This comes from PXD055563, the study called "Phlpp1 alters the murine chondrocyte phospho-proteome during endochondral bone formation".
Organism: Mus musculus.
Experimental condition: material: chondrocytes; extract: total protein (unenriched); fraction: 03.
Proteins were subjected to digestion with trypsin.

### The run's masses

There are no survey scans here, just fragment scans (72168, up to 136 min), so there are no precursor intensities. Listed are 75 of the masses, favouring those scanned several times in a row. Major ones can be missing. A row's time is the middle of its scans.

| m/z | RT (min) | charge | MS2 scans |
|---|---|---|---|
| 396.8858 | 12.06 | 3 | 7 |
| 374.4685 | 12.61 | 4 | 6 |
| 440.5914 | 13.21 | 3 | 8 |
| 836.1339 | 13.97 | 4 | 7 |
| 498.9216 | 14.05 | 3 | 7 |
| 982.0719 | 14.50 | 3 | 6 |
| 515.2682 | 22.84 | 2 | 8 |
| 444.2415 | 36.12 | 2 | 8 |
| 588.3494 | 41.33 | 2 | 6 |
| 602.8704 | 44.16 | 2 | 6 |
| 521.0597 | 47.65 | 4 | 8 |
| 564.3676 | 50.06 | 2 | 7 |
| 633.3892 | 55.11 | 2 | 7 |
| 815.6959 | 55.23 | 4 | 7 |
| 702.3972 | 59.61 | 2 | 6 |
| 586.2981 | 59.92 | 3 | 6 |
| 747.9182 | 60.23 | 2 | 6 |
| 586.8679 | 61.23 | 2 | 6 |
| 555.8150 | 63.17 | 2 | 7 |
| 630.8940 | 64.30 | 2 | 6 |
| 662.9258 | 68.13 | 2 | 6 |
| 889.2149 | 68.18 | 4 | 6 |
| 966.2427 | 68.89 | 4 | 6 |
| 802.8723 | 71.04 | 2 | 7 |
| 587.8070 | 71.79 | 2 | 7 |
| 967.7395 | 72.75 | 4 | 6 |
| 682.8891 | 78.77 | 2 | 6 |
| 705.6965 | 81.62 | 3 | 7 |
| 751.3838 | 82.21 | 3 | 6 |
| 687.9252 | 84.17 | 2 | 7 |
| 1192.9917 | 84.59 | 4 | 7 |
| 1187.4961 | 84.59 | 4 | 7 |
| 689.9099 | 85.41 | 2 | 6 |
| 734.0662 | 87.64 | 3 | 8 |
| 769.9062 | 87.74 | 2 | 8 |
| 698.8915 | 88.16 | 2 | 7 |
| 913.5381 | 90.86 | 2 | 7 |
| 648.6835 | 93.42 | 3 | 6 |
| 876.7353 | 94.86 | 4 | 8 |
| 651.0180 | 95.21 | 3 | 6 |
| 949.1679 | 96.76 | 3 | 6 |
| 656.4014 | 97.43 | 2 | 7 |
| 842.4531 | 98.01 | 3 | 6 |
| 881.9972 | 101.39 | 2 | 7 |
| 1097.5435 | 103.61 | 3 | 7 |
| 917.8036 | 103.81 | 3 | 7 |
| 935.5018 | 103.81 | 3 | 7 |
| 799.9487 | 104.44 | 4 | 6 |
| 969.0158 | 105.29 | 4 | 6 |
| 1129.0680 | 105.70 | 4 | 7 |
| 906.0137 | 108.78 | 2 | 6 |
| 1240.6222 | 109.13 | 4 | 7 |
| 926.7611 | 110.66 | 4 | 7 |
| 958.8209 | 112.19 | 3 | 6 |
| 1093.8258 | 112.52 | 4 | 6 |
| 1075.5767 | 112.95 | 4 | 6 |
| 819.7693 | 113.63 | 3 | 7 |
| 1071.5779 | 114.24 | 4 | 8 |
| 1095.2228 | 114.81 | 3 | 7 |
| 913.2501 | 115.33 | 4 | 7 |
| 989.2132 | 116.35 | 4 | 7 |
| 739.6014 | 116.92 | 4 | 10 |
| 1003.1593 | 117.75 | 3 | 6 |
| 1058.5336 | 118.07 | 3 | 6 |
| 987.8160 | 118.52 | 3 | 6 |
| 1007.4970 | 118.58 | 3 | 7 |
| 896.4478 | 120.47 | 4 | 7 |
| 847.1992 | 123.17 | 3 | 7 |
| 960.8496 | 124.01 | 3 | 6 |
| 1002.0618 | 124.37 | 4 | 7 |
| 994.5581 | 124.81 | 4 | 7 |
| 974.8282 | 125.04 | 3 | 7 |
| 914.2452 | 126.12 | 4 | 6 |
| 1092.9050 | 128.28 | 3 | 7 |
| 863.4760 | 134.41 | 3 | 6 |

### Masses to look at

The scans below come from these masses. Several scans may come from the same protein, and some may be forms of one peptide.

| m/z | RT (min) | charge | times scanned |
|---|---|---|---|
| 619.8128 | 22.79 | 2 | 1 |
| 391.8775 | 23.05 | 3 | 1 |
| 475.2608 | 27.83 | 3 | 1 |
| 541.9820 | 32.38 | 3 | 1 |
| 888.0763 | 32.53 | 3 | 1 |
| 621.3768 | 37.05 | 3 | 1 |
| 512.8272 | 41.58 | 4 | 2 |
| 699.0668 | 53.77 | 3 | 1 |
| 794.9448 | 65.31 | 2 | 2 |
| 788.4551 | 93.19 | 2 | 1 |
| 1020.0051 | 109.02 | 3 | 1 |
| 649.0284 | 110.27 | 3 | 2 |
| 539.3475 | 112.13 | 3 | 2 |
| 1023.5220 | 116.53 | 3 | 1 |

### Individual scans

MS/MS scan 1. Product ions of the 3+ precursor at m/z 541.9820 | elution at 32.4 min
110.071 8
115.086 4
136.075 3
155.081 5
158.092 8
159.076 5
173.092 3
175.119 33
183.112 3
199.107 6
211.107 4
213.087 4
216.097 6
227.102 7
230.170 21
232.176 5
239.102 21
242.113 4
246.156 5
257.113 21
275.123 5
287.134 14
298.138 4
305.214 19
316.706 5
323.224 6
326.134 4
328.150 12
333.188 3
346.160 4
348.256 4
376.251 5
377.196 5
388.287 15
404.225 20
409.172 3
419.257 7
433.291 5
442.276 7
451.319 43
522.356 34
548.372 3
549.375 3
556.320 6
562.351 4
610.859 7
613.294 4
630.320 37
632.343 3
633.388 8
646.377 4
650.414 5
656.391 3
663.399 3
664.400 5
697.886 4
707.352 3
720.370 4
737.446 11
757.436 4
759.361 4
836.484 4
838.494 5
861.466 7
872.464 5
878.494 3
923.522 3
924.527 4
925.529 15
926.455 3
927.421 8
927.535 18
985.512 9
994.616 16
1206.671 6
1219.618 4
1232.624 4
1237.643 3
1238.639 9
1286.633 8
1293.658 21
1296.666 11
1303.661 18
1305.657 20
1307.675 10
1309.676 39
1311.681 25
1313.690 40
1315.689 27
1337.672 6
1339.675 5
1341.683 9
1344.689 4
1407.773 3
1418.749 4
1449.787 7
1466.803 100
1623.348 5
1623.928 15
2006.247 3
First choice: [TMTpro]-AGK[TMTpro]EPEASAR 0.99
Fragment annotation:
* 158.092 = y1-NH3
* 175.119 = y1
* 246.156 = y2
* 305.214 = whole tag
* 333.188 = y3
* 348.256 = a1
* 376.251 = b1
* 404.225 = y4
* 433.291 = b3²⁺
* 610.859 = b6²⁺
* 613.294 = y6-NH3
* 630.320 = y6
* 646.377 = b7²⁺
* 759.361 = y7
* 994.616 = b4
* 1623.928 = p

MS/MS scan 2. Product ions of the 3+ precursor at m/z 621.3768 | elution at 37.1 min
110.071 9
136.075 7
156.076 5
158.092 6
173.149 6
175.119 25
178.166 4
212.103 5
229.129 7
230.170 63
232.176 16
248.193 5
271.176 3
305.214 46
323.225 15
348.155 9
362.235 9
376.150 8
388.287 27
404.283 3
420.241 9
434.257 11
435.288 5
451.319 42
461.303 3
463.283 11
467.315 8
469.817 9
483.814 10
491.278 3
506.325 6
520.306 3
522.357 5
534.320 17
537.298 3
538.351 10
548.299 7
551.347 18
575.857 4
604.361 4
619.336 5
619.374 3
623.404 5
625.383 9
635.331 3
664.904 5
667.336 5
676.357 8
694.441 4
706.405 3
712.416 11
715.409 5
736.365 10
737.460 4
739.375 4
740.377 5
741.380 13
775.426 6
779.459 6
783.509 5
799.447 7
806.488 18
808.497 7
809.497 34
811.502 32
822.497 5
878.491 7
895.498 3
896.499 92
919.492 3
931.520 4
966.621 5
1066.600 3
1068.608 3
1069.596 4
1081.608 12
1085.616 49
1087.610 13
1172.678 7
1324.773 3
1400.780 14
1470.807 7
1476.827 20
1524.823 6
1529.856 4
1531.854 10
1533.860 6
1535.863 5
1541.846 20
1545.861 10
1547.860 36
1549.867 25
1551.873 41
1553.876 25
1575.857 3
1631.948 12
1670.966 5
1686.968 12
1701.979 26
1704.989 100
First choice: [TMTpro]-GTAK[TMTpro]PSSSSK[TMTpro] 0.99
Fragment annotation:
* 305.214 = whole tag
* 362.235 = b1
* 435.288 = a2
* 451.319 = y1
* 463.283 = b2
* 483.814 = b4²⁺
* 506.325 = a3
* 534.320 = b3
* 538.351 = y2
* 575.857 = b6²⁺
* 619.374 = b7²⁺
* 625.383 = y3
* 664.904 = y7²⁺
* 706.405 = b9²⁺
* 712.416 = y4
* 799.447 = y5
* 878.491 = y6-H2O
* 896.499 = y6
* 966.621 = b4
* 1324.773 = b8

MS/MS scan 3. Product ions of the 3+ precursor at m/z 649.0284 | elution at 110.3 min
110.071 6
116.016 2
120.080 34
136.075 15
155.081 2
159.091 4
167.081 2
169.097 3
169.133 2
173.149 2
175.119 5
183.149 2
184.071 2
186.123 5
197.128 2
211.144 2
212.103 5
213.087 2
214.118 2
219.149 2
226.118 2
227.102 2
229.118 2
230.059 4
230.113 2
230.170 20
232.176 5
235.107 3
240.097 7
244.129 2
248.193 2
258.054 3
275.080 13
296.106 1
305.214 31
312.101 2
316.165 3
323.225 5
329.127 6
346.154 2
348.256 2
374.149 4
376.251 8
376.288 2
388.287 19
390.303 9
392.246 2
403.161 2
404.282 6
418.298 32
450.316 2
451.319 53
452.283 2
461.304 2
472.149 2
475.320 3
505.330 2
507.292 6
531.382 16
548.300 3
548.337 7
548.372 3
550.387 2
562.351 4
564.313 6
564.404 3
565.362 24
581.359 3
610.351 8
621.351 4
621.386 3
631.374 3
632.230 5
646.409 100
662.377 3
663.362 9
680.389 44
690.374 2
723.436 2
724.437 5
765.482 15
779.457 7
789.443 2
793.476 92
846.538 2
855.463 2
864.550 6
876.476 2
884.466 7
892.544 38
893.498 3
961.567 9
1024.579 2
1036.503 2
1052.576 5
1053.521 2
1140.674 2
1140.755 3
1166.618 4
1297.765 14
First choice: [TMTpro]-LLDFVC[Carbamidomethyl]NVDNK[TMTpro] 0.99
Fragment annotation:
* 120.080 = imm(F)
* 186.123 = internal-NV-CO
* 214.118 = internal-NV
* 229.118 = internal-LD
* 275.080 = internal-C[Carbamidomethyl]N
* 305.214 = whole tag
* 374.149 = internal-VC[Carbamidomethyl]N
* 390.303 = a1
* 418.298 = b1
* 451.319 = y1
* 531.382 = b2
* 548.337 = y2-NH3
* 565.362 = y2
* 646.409 = b3
* 662.377 = y3-H2O
* 663.362 = y3-NH3
* 680.389 = y3
* 765.482 = a4
* 779.457 = y4
* 793.476 = b4
* 864.550 = a5
* 876.476 = y5-NH3
* 892.544 = b5
* 893.498 = y5
* 1024.579 = a6
* 1036.503 = y6-NH3
* 1052.576 = b6
* 1053.521 = y6
* 1166.618 = b7

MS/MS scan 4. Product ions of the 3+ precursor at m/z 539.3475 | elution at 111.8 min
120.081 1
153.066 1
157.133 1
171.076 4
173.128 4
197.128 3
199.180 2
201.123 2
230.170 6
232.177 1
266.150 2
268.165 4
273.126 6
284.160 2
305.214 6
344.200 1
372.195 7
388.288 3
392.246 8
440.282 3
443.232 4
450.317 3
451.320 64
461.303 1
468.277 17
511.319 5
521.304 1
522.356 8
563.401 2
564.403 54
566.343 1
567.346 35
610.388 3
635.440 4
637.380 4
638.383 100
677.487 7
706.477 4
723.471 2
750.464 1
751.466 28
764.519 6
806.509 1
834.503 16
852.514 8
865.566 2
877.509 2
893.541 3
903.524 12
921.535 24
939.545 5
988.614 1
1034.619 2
First choice: [TMTpro]-YVALTSLLK[TMTpro] 0.99
Fragment annotation:
* 173.128 = internal-SL-CO
* 201.123 = internal-SL
* 305.214 = whole tag
* 440.282 = a1
* 451.320 = y1
* 468.277 = b1
* 564.403 = y2
* 567.346 = b2
* 610.388 = a3
* 638.383 = b3
* 677.487 = y3
* 723.471 = a4
* 751.466 = b4
* 764.519 = y4
* 834.503 = b5-H2O
* 852.514 = b5
* 865.566 = y5
* 921.535 = b6-H2O
* 939.545 = b6
* 1034.619 = b7-H2O

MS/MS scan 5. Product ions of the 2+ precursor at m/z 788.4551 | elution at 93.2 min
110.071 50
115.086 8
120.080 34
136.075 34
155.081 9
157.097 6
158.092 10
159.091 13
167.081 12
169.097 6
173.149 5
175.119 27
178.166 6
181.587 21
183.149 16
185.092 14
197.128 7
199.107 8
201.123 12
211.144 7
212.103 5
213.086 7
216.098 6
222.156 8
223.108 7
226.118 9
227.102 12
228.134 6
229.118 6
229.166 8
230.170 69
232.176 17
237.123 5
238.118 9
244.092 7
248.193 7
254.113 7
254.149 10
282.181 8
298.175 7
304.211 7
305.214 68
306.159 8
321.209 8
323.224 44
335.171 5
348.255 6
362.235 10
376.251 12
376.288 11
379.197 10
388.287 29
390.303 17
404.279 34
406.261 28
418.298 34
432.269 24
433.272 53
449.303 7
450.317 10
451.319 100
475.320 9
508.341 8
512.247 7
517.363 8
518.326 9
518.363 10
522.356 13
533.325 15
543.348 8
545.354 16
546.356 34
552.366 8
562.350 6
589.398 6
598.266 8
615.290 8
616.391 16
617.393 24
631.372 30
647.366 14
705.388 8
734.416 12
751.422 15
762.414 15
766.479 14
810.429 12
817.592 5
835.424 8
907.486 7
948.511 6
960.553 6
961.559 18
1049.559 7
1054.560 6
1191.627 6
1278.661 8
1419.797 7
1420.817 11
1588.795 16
First choice: [TMTpro]-IDYNPFAK[TMTpro] 0.95
Fragment annotation:
* 120.080 = imm(F)
* 136.075 = imm(Y)
* 305.214 = whole tag
* 390.303 = a1
* 418.298 = b1
* 451.319 = y1
* 522.356 = y2
* 533.325 = b2
* 766.479 = y4
* 810.429 = b4
* 907.486 = b5
* 1054.560 = b6

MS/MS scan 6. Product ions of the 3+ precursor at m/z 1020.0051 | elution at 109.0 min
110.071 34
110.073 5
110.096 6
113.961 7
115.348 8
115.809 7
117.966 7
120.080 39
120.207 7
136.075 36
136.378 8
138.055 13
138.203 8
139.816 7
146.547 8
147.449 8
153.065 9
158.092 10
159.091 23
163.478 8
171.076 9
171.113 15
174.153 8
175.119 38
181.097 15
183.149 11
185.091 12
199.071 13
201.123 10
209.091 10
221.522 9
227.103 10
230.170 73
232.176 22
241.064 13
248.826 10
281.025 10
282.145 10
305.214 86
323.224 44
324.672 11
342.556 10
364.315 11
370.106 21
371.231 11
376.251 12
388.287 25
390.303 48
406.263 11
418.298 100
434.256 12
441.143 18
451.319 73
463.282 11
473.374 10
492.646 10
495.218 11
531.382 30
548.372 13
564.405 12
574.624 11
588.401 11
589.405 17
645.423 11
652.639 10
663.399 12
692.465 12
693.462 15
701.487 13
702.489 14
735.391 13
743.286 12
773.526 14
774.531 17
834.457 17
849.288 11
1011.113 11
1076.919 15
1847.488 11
First choice: unassigned

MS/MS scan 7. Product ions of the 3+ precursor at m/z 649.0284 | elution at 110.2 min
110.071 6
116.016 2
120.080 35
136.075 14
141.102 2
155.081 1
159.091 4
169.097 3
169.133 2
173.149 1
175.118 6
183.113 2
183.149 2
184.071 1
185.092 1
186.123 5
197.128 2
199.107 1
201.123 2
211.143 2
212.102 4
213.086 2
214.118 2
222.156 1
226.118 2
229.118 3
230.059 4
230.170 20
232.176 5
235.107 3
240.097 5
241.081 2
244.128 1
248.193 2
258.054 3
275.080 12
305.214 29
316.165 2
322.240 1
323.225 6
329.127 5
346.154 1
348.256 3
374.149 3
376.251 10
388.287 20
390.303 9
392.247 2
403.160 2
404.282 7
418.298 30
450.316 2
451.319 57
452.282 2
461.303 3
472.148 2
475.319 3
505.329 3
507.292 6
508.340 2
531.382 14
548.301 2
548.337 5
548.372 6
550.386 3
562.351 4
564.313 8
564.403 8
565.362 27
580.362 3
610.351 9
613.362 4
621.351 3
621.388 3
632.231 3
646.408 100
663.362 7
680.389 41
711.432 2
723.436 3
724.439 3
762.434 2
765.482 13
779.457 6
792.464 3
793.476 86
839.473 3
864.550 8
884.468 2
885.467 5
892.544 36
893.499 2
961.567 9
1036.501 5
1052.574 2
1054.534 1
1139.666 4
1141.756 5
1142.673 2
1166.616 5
Same precursor as scan 3 and at about the same time. Shared peaks include scan 3's b5, b6, b7, y1, y2, y3, y4 and y5.
First choice: [TMTpro]-LLDFVC[Carbamidomethyl]NVDNK[TMTpro] 0.99
Fragment annotation:
* 120.080 = imm(F)
* 186.123 = internal-NV-CO
* 201.123 = internal-LD-CO
* 214.118 = internal-NV
* 229.118 = internal-LD
* 275.080 = internal-C[Carbamidomethyl]N
* 305.214 = whole tag
* 374.149 = internal-VC[Carbamidomethyl]N
* 390.303 = a1
* 418.298 = b1
* 451.319 = y1
* 531.382 = b2
* 548.337 = y2-NH3
* 565.362 = y2
* 646.408 = b3
* 663.362 = y3-NH3
* 680.389 = y3
* 762.434 = y4-NH3
* 765.482 = a4
* 779.457 = y4
* 793.476 = b4
* 864.550 = a5
* 892.544 = b5
* 893.499 = y5
* 1036.501 = y6-NH3
* 1052.574 = b6
* 1166.616 = b7

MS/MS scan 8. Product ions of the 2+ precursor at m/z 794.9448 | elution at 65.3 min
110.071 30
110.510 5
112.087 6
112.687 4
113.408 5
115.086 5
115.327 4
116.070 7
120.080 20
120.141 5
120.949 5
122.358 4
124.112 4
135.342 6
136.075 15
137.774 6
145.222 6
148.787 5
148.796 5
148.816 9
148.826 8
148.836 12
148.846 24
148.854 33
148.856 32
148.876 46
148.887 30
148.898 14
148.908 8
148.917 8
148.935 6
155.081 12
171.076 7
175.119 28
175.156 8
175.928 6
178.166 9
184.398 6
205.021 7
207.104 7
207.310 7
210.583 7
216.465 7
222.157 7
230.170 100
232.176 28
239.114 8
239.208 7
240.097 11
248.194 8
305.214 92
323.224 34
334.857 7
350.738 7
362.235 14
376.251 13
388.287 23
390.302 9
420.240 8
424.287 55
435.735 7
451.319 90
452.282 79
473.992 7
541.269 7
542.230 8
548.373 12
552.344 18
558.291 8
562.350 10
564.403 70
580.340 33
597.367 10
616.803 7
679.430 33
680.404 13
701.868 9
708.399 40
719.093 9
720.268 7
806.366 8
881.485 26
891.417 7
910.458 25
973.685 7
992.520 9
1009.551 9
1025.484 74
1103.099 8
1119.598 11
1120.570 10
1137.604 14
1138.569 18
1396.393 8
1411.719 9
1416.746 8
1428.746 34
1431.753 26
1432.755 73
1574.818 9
First choice: [TMTpro]-FQQSDDLK[TMTpro] 0.99
Fragment annotation:
* 120.080 = imm(F)
* 305.214 = whole tag
* 424.287 = a1
* 451.319 = y1
* 452.282 = b1
* 552.344 = a2
* 564.403 = y2
* 580.340 = b2
* 679.430 = y3
* 680.404 = a3
* 708.399 = b3
* 881.485 = y5
* 910.458 = b5
* 992.520 = y6-NH3
* 1009.551 = y6
* 1025.484 = b6
* 1119.598 = y7-H2O
* 1137.604 = y7
* 1138.569 = b7

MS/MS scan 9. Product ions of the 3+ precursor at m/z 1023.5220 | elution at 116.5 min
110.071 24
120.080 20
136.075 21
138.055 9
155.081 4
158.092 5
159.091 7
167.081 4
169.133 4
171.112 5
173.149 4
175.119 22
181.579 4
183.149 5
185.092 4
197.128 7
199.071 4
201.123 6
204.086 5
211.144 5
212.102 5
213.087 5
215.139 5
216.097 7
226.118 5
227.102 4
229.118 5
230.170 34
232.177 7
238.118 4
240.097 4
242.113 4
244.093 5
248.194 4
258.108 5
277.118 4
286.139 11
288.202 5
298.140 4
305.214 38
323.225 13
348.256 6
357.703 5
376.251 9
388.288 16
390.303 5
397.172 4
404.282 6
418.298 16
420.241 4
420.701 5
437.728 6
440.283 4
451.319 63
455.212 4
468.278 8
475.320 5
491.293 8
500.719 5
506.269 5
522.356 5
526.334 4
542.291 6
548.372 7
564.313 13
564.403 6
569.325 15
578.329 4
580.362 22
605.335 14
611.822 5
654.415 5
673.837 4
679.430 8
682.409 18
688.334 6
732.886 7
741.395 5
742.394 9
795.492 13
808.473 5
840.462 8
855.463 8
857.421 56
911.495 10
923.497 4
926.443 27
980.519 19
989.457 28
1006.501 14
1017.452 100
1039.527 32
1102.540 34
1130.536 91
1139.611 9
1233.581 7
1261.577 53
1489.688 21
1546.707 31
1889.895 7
First choice: [TMTpro]-WNHDC[Carbamidomethyl]LMIDGLVSQLGDEVEK[TMTpro] as its M+2 isotope 0.95
Fragment annotation:
* 110.071 = imm(H)
* 159.091 = imm(W)
* 171.112 = internal-GL
* 201.123 = internal-ID-CO
* 216.097 = internal-SQ
* 229.118 = internal-ID
* 286.139 = internal-IDG
* 305.214 = whole tag
* 420.701 = b4-NH3²⁺
* 451.319 = y1
* 491.293 = b1
* 500.719 = b5-NH3²⁺
* 580.362 = y2
* 605.335 = b2
* 679.430 = y3
* 742.394 = b3
* 808.473 = y4
* 857.421 = b4
* 923.497 = y5
* 980.519 = y6
* 989.457 = a5
* 1017.452 = b5
* 1102.540 = a6
* 1130.536 = b6
* 1233.581 = a7
* 1261.577 = b7
* 1489.688 = b9
* 1546.707 = b10

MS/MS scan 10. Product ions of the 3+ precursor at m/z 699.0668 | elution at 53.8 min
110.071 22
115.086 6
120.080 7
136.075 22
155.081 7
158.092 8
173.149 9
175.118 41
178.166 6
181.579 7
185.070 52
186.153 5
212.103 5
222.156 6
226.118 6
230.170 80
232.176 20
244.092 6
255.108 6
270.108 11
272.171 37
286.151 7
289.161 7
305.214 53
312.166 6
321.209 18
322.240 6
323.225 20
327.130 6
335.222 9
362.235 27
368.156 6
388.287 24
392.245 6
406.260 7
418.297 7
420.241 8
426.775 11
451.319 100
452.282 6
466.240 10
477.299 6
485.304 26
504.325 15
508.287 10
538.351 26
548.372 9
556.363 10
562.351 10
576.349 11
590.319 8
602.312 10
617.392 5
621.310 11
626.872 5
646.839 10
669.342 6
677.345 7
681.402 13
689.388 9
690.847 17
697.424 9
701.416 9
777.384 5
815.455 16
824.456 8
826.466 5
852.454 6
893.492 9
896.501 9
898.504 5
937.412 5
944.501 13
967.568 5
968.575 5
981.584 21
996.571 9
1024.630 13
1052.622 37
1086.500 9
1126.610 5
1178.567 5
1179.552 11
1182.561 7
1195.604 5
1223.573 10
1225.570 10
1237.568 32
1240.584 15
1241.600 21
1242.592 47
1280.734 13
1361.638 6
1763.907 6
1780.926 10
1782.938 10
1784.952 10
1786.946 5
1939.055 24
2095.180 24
First choice: [TMTpro]-K[TMTpro]DEAVENYSK[TMTpro] 0.98
Fragment annotation:
* 136.075 = imm(Y)
* 305.214 = whole tag
* 426.775 = b2²⁺
* 451.319 = y1
* 538.351 = y2
* 576.349 = b5²⁺
* 701.416 = y3
* 815.455 = y4
* 944.501 = y5
* 981.584 = b3
* 1024.630 = a4
* 1052.622 = b4
* 1280.734 = b6
* 2095.180 = p

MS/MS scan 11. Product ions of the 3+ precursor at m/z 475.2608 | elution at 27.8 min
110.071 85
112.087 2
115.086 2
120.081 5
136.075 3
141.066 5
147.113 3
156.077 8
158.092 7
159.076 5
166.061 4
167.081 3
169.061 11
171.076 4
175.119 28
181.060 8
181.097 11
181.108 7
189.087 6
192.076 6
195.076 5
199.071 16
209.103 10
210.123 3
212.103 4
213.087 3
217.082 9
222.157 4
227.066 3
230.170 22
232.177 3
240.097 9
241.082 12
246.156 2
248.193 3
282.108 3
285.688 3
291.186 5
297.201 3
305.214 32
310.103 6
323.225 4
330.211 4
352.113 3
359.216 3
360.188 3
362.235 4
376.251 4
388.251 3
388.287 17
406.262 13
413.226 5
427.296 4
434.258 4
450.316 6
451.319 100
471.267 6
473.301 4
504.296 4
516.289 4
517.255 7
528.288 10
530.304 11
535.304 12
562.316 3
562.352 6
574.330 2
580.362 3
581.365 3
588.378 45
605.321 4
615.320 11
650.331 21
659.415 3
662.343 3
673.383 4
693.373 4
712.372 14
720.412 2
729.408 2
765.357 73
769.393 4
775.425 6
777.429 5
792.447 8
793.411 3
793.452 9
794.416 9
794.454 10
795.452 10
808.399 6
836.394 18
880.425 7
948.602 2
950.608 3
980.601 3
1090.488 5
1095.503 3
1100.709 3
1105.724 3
First choice: [TMTpro]-TEDDAHK[TMTpro] 0.99
Fragment annotation:
* 110.071 = imm(H)
* 181.108 = internal-AH-CO
* 209.103 = internal-AH
* 305.214 = whole tag
* 330.211 = y3²⁺
* 406.262 = b1
* 451.319 = y1
* 535.304 = b2
* 588.378 = y2
* 650.331 = b3
* 659.415 = y3
* 765.357 = b4
* 808.399 = a5
* 836.394 = b5

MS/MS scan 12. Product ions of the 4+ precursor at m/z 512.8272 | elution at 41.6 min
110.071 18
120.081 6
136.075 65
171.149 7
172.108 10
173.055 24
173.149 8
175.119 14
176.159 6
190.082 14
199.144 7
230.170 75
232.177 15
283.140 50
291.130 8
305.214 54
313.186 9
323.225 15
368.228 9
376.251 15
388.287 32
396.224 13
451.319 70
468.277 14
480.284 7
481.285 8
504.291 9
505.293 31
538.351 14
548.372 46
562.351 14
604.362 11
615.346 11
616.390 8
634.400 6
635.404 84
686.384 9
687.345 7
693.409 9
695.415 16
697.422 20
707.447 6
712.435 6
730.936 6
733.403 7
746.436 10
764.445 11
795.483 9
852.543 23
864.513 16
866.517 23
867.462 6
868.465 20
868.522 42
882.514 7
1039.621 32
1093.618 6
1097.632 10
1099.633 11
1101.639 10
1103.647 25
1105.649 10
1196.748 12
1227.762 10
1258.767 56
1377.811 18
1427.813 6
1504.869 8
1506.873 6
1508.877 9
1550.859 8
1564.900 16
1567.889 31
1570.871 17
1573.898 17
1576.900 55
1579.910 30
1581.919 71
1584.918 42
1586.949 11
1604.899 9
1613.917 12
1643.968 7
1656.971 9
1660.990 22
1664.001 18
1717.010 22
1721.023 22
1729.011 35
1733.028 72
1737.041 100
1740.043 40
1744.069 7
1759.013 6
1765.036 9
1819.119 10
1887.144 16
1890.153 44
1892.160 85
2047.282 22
First choice: [TMTpro]-K[TMTpro]DK[TMTpro]EPSK[TMTpro] 0.90
Fragment annotation:
* 305.214 = whole tag
* 451.319 = y1
* 538.351 = y2
* 635.404 = y3
* 707.447 = b4²⁺
* 746.436 = y4-H2O
* 764.445 = y4
* 852.543 = b2
* 1196.748 = y5

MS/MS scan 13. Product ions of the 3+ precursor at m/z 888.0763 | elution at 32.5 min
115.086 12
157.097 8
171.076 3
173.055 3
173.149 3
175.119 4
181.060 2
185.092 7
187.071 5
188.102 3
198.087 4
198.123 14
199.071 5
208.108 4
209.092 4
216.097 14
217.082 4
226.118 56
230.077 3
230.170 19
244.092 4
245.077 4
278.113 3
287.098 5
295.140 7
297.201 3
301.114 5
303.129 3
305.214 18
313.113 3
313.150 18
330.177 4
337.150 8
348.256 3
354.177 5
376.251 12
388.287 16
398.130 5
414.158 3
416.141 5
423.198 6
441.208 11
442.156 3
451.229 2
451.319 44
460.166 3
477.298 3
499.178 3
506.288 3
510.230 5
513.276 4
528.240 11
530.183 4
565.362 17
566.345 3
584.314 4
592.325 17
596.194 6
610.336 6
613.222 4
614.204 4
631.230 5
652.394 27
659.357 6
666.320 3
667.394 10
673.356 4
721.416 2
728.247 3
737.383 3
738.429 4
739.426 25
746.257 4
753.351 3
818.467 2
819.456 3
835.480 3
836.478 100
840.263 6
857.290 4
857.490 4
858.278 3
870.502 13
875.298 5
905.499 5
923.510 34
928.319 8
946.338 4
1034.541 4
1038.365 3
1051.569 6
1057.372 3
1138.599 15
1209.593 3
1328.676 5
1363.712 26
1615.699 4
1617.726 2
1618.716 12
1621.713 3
First choice: DGGGENTDEAQPQPQSQSPSSNK[TMTpro] 0.99
Fragment annotation:
* 157.097 = internal-SP-CO
* 173.055 = b2
* 185.092 = internal-SP
* 187.071 = internal-GE
* 188.102 = internal-NT-CO
* 198.087 = internal-NT-H2O
* 198.123 = internal-QP-CO
* 199.071 = internal-TD-H2O
* 216.097 = internal-NT
* 217.082 = internal-TD
* 226.118 = internal-QP
* 230.077 = b3
* 244.092 = internal-EN
* 245.077 = internal-DE
* 287.098 = b4
* 295.140 = internal-PQS-H2O
* 301.114 = internal-GEN
* 303.129 = internal-SQS
* 305.214 = whole tag
* 313.150 = internal-PQS
* 354.177 = internal-QPQ
* 398.130 = b5-H2O
* 416.141 = b5
* 441.208 = internal-QPQS
* 451.229 = internal-QPQP
* 451.319 = y1
* 460.166 = internal-ENTD
* 528.240 = internal-PQSQS
* 530.183 = b6
* 565.362 = y2
* 613.222 = b7-H2O
* 614.204 = b7-NH3
* 631.230 = b7
* 652.394 = y3
* 666.320 = internal-PQPQSQ
* 673.356 = y10-H2O²⁺
* 721.416 = y4-H2O
* 728.247 = b8-H2O
* 737.383 = y11-H2O²⁺
* 739.426 = y4
* 746.257 = b8
* 818.467 = y5-H2O
* 819.456 = y5-NH3
* 836.478 = y5
* 857.290 = b9-H2O
* 858.278 = b9-NH3
* 875.298 = b9
* 905.499 = y6-H2O
* 923.510 = y6
* 928.319 = b10-H2O
* 946.338 = b10
* 1034.541 = y7-NH3
* 1051.569 = y7
* 1057.372 = b11-NH3
* 1138.599 = y8
* 1363.712 = y10

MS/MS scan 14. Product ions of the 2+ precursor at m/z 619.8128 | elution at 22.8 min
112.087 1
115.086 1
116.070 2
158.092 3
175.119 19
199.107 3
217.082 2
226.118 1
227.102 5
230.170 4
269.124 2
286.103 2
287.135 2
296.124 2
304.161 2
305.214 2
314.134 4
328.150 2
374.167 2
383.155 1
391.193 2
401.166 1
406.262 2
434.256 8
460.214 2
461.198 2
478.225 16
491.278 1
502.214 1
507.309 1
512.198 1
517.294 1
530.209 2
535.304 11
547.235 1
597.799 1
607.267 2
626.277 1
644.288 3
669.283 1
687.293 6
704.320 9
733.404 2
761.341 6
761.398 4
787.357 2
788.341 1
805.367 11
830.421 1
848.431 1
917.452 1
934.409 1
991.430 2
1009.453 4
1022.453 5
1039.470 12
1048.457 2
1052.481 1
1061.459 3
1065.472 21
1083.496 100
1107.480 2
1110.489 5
First choice: [TMTpro]-ETPESSER 0.99
Fragment annotation:
* 112.087 = imm(R-NH3)
* 158.092 = y1-NH3
* 175.119 = y1
* 287.135 = y2-NH3
* 296.124 = internal-PES-H2O
* 304.161 = y2
* 305.214 = whole tag
* 314.134 = internal-PES
* 328.150 = internal-TPE
* 374.167 = y3-NH3
* 391.193 = y3
* 401.166 = internal-PESS
* 406.262 = a1
* 434.256 = b1
* 460.214 = y4-H2O
* 461.198 = y4-NH3
* 478.225 = y4
* 507.309 = a2
* 517.294 = b2-H2O
* 530.209 = internal-PESSE
* 535.304 = b2
* 607.267 = y5
* 687.293 = y6-NH3
* 704.320 = y6
* 733.404 = a4
* 761.398 = b4
* 787.357 = y7-H2O
* 788.341 = y7-NH3
* 805.367 = y7
* 830.421 = b5-H2O
* 848.431 = b5
* 917.452 = b6-H2O

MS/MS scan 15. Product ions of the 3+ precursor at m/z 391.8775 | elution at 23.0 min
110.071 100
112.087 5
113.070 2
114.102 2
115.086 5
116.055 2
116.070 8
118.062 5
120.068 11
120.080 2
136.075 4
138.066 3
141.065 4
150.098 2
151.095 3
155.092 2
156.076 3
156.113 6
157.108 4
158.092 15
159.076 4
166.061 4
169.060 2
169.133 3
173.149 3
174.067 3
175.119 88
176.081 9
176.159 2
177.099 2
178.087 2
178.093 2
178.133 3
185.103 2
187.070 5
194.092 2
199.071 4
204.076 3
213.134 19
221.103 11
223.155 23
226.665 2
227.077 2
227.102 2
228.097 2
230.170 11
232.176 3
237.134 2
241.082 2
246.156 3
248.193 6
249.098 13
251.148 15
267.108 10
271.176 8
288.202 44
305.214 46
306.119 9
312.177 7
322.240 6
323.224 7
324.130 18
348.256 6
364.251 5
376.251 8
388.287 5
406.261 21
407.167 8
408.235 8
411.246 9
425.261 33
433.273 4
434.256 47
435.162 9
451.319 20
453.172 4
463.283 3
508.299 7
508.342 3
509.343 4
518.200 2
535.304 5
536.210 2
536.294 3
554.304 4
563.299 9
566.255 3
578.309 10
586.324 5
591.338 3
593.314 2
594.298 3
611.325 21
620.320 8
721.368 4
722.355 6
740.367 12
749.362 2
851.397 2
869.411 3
First choice: [TMTpro]-EEGEHIR 0.99
Fragment annotation:
* 110.071 = imm(H)
* 112.087 = imm(R-NH3)
* 157.108 = y1-H2O
* 158.092 = y1-NH3
* 159.076 = internal-EG-CO
* 169.060 = internal-EG-H2O
* 175.119 = y1
* 187.070 = internal-EG
* 213.134 = y3²⁺
* 223.155 = internal-HI-CO
* 249.098 = internal-EH-H2O
* 251.148 = internal-HI
* 267.108 = internal-EH
* 271.176 = y2-NH3
* 288.202 = y2
* 305.214 = whole tag
* 306.119 = internal-GEH-H2O
* 324.130 = internal-GEH
* 406.261 = a1
* 408.235 = y3-NH3
* 425.261 = y3
* 434.256 = b1
* 453.172 = internal-EGEH
* 535.304 = a2
* 536.294 = y4-H2O
* 554.304 = y4
* 563.299 = b2
* 593.314 = y5-H2O
* 594.298 = y5-NH3
* 611.325 = y5
* 620.320 = b3
* 721.368 = a4
* 722.355 = y6-H2O
* 740.367 = y6
* 749.362 = b4

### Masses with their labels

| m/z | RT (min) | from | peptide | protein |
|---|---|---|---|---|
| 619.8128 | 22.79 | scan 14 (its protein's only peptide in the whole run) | [TMTpro]-ETPESSER | Ahctf1 (rests on one peptide) |
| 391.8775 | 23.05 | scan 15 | [TMTpro]-EEGEHIR | Nup88 |
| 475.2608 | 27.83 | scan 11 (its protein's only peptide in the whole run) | [TMTpro]-TEDDAHK[TMTpro] | Rbm12 (rests on one peptide) |
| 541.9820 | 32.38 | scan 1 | [TMTpro]-AGK[TMTpro]EPEASAR | Incenp |
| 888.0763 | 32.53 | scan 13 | DGGGENTDEAQPQPQSQSPSSNK[TMTpro] | Ppp2r5d |
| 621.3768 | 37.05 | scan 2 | [TMTpro]-GTAK[TMTpro]PSSSSK[TMTpro] | Ppp2r5d |
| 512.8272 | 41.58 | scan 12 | [TMTpro]-K[TMTpro]DK[TMTpro]EPSK[TMTpro] | Ppp2r5d |
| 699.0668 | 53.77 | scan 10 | [TMTpro]-K[TMTpro]DEAVENYSK[TMTpro] | Strbp |
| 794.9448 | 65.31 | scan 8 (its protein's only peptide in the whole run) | [TMTpro]-FQQSDDLK[TMTpro] | Ogfod1 (rests on one peptide) |
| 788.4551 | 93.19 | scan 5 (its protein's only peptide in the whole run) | [TMTpro]-IDYNPFAK[TMTpro] | Mga (rests on one peptide) |
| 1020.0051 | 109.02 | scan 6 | no label | - |
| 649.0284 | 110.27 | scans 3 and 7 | [TMTpro]-LLDFVC[Carbamidomethyl]NVDNK[TMTpro] | Incenp |
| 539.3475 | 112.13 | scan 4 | [TMTpro]-YVALTSLLK[TMTpro] | Ap1g1 |
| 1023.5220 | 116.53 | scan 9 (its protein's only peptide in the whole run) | [TMTpro]-WNHDC[Carbamidomethyl]LMIDGLVSQLGDEVEK[TMTpro] as its M+2 isotope | Ahctf1 (rests on one peptide) |

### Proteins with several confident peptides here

- Scans 1, 3 and 7: 2 peptides of Inner centromere protein (Incenp, Q9WU62). These scans cover residues 19-29 and 319-328 of its 880 residues.
- Scans 2, 12 and 13: 3 peptides of Serine/threonine-protein phosphatase 2A 56 kDa regulatory subunit (Ppp2r5d, Q99PC9). These scans cover residues 7-13 and 17-49 of its 594 residues.
- Scans 9 and 14: 2 peptides of Protein ELYS (Ahctf1, Q8CJF7). These scans cover residues 718-738 and 1768-1775 of its 2243 residues.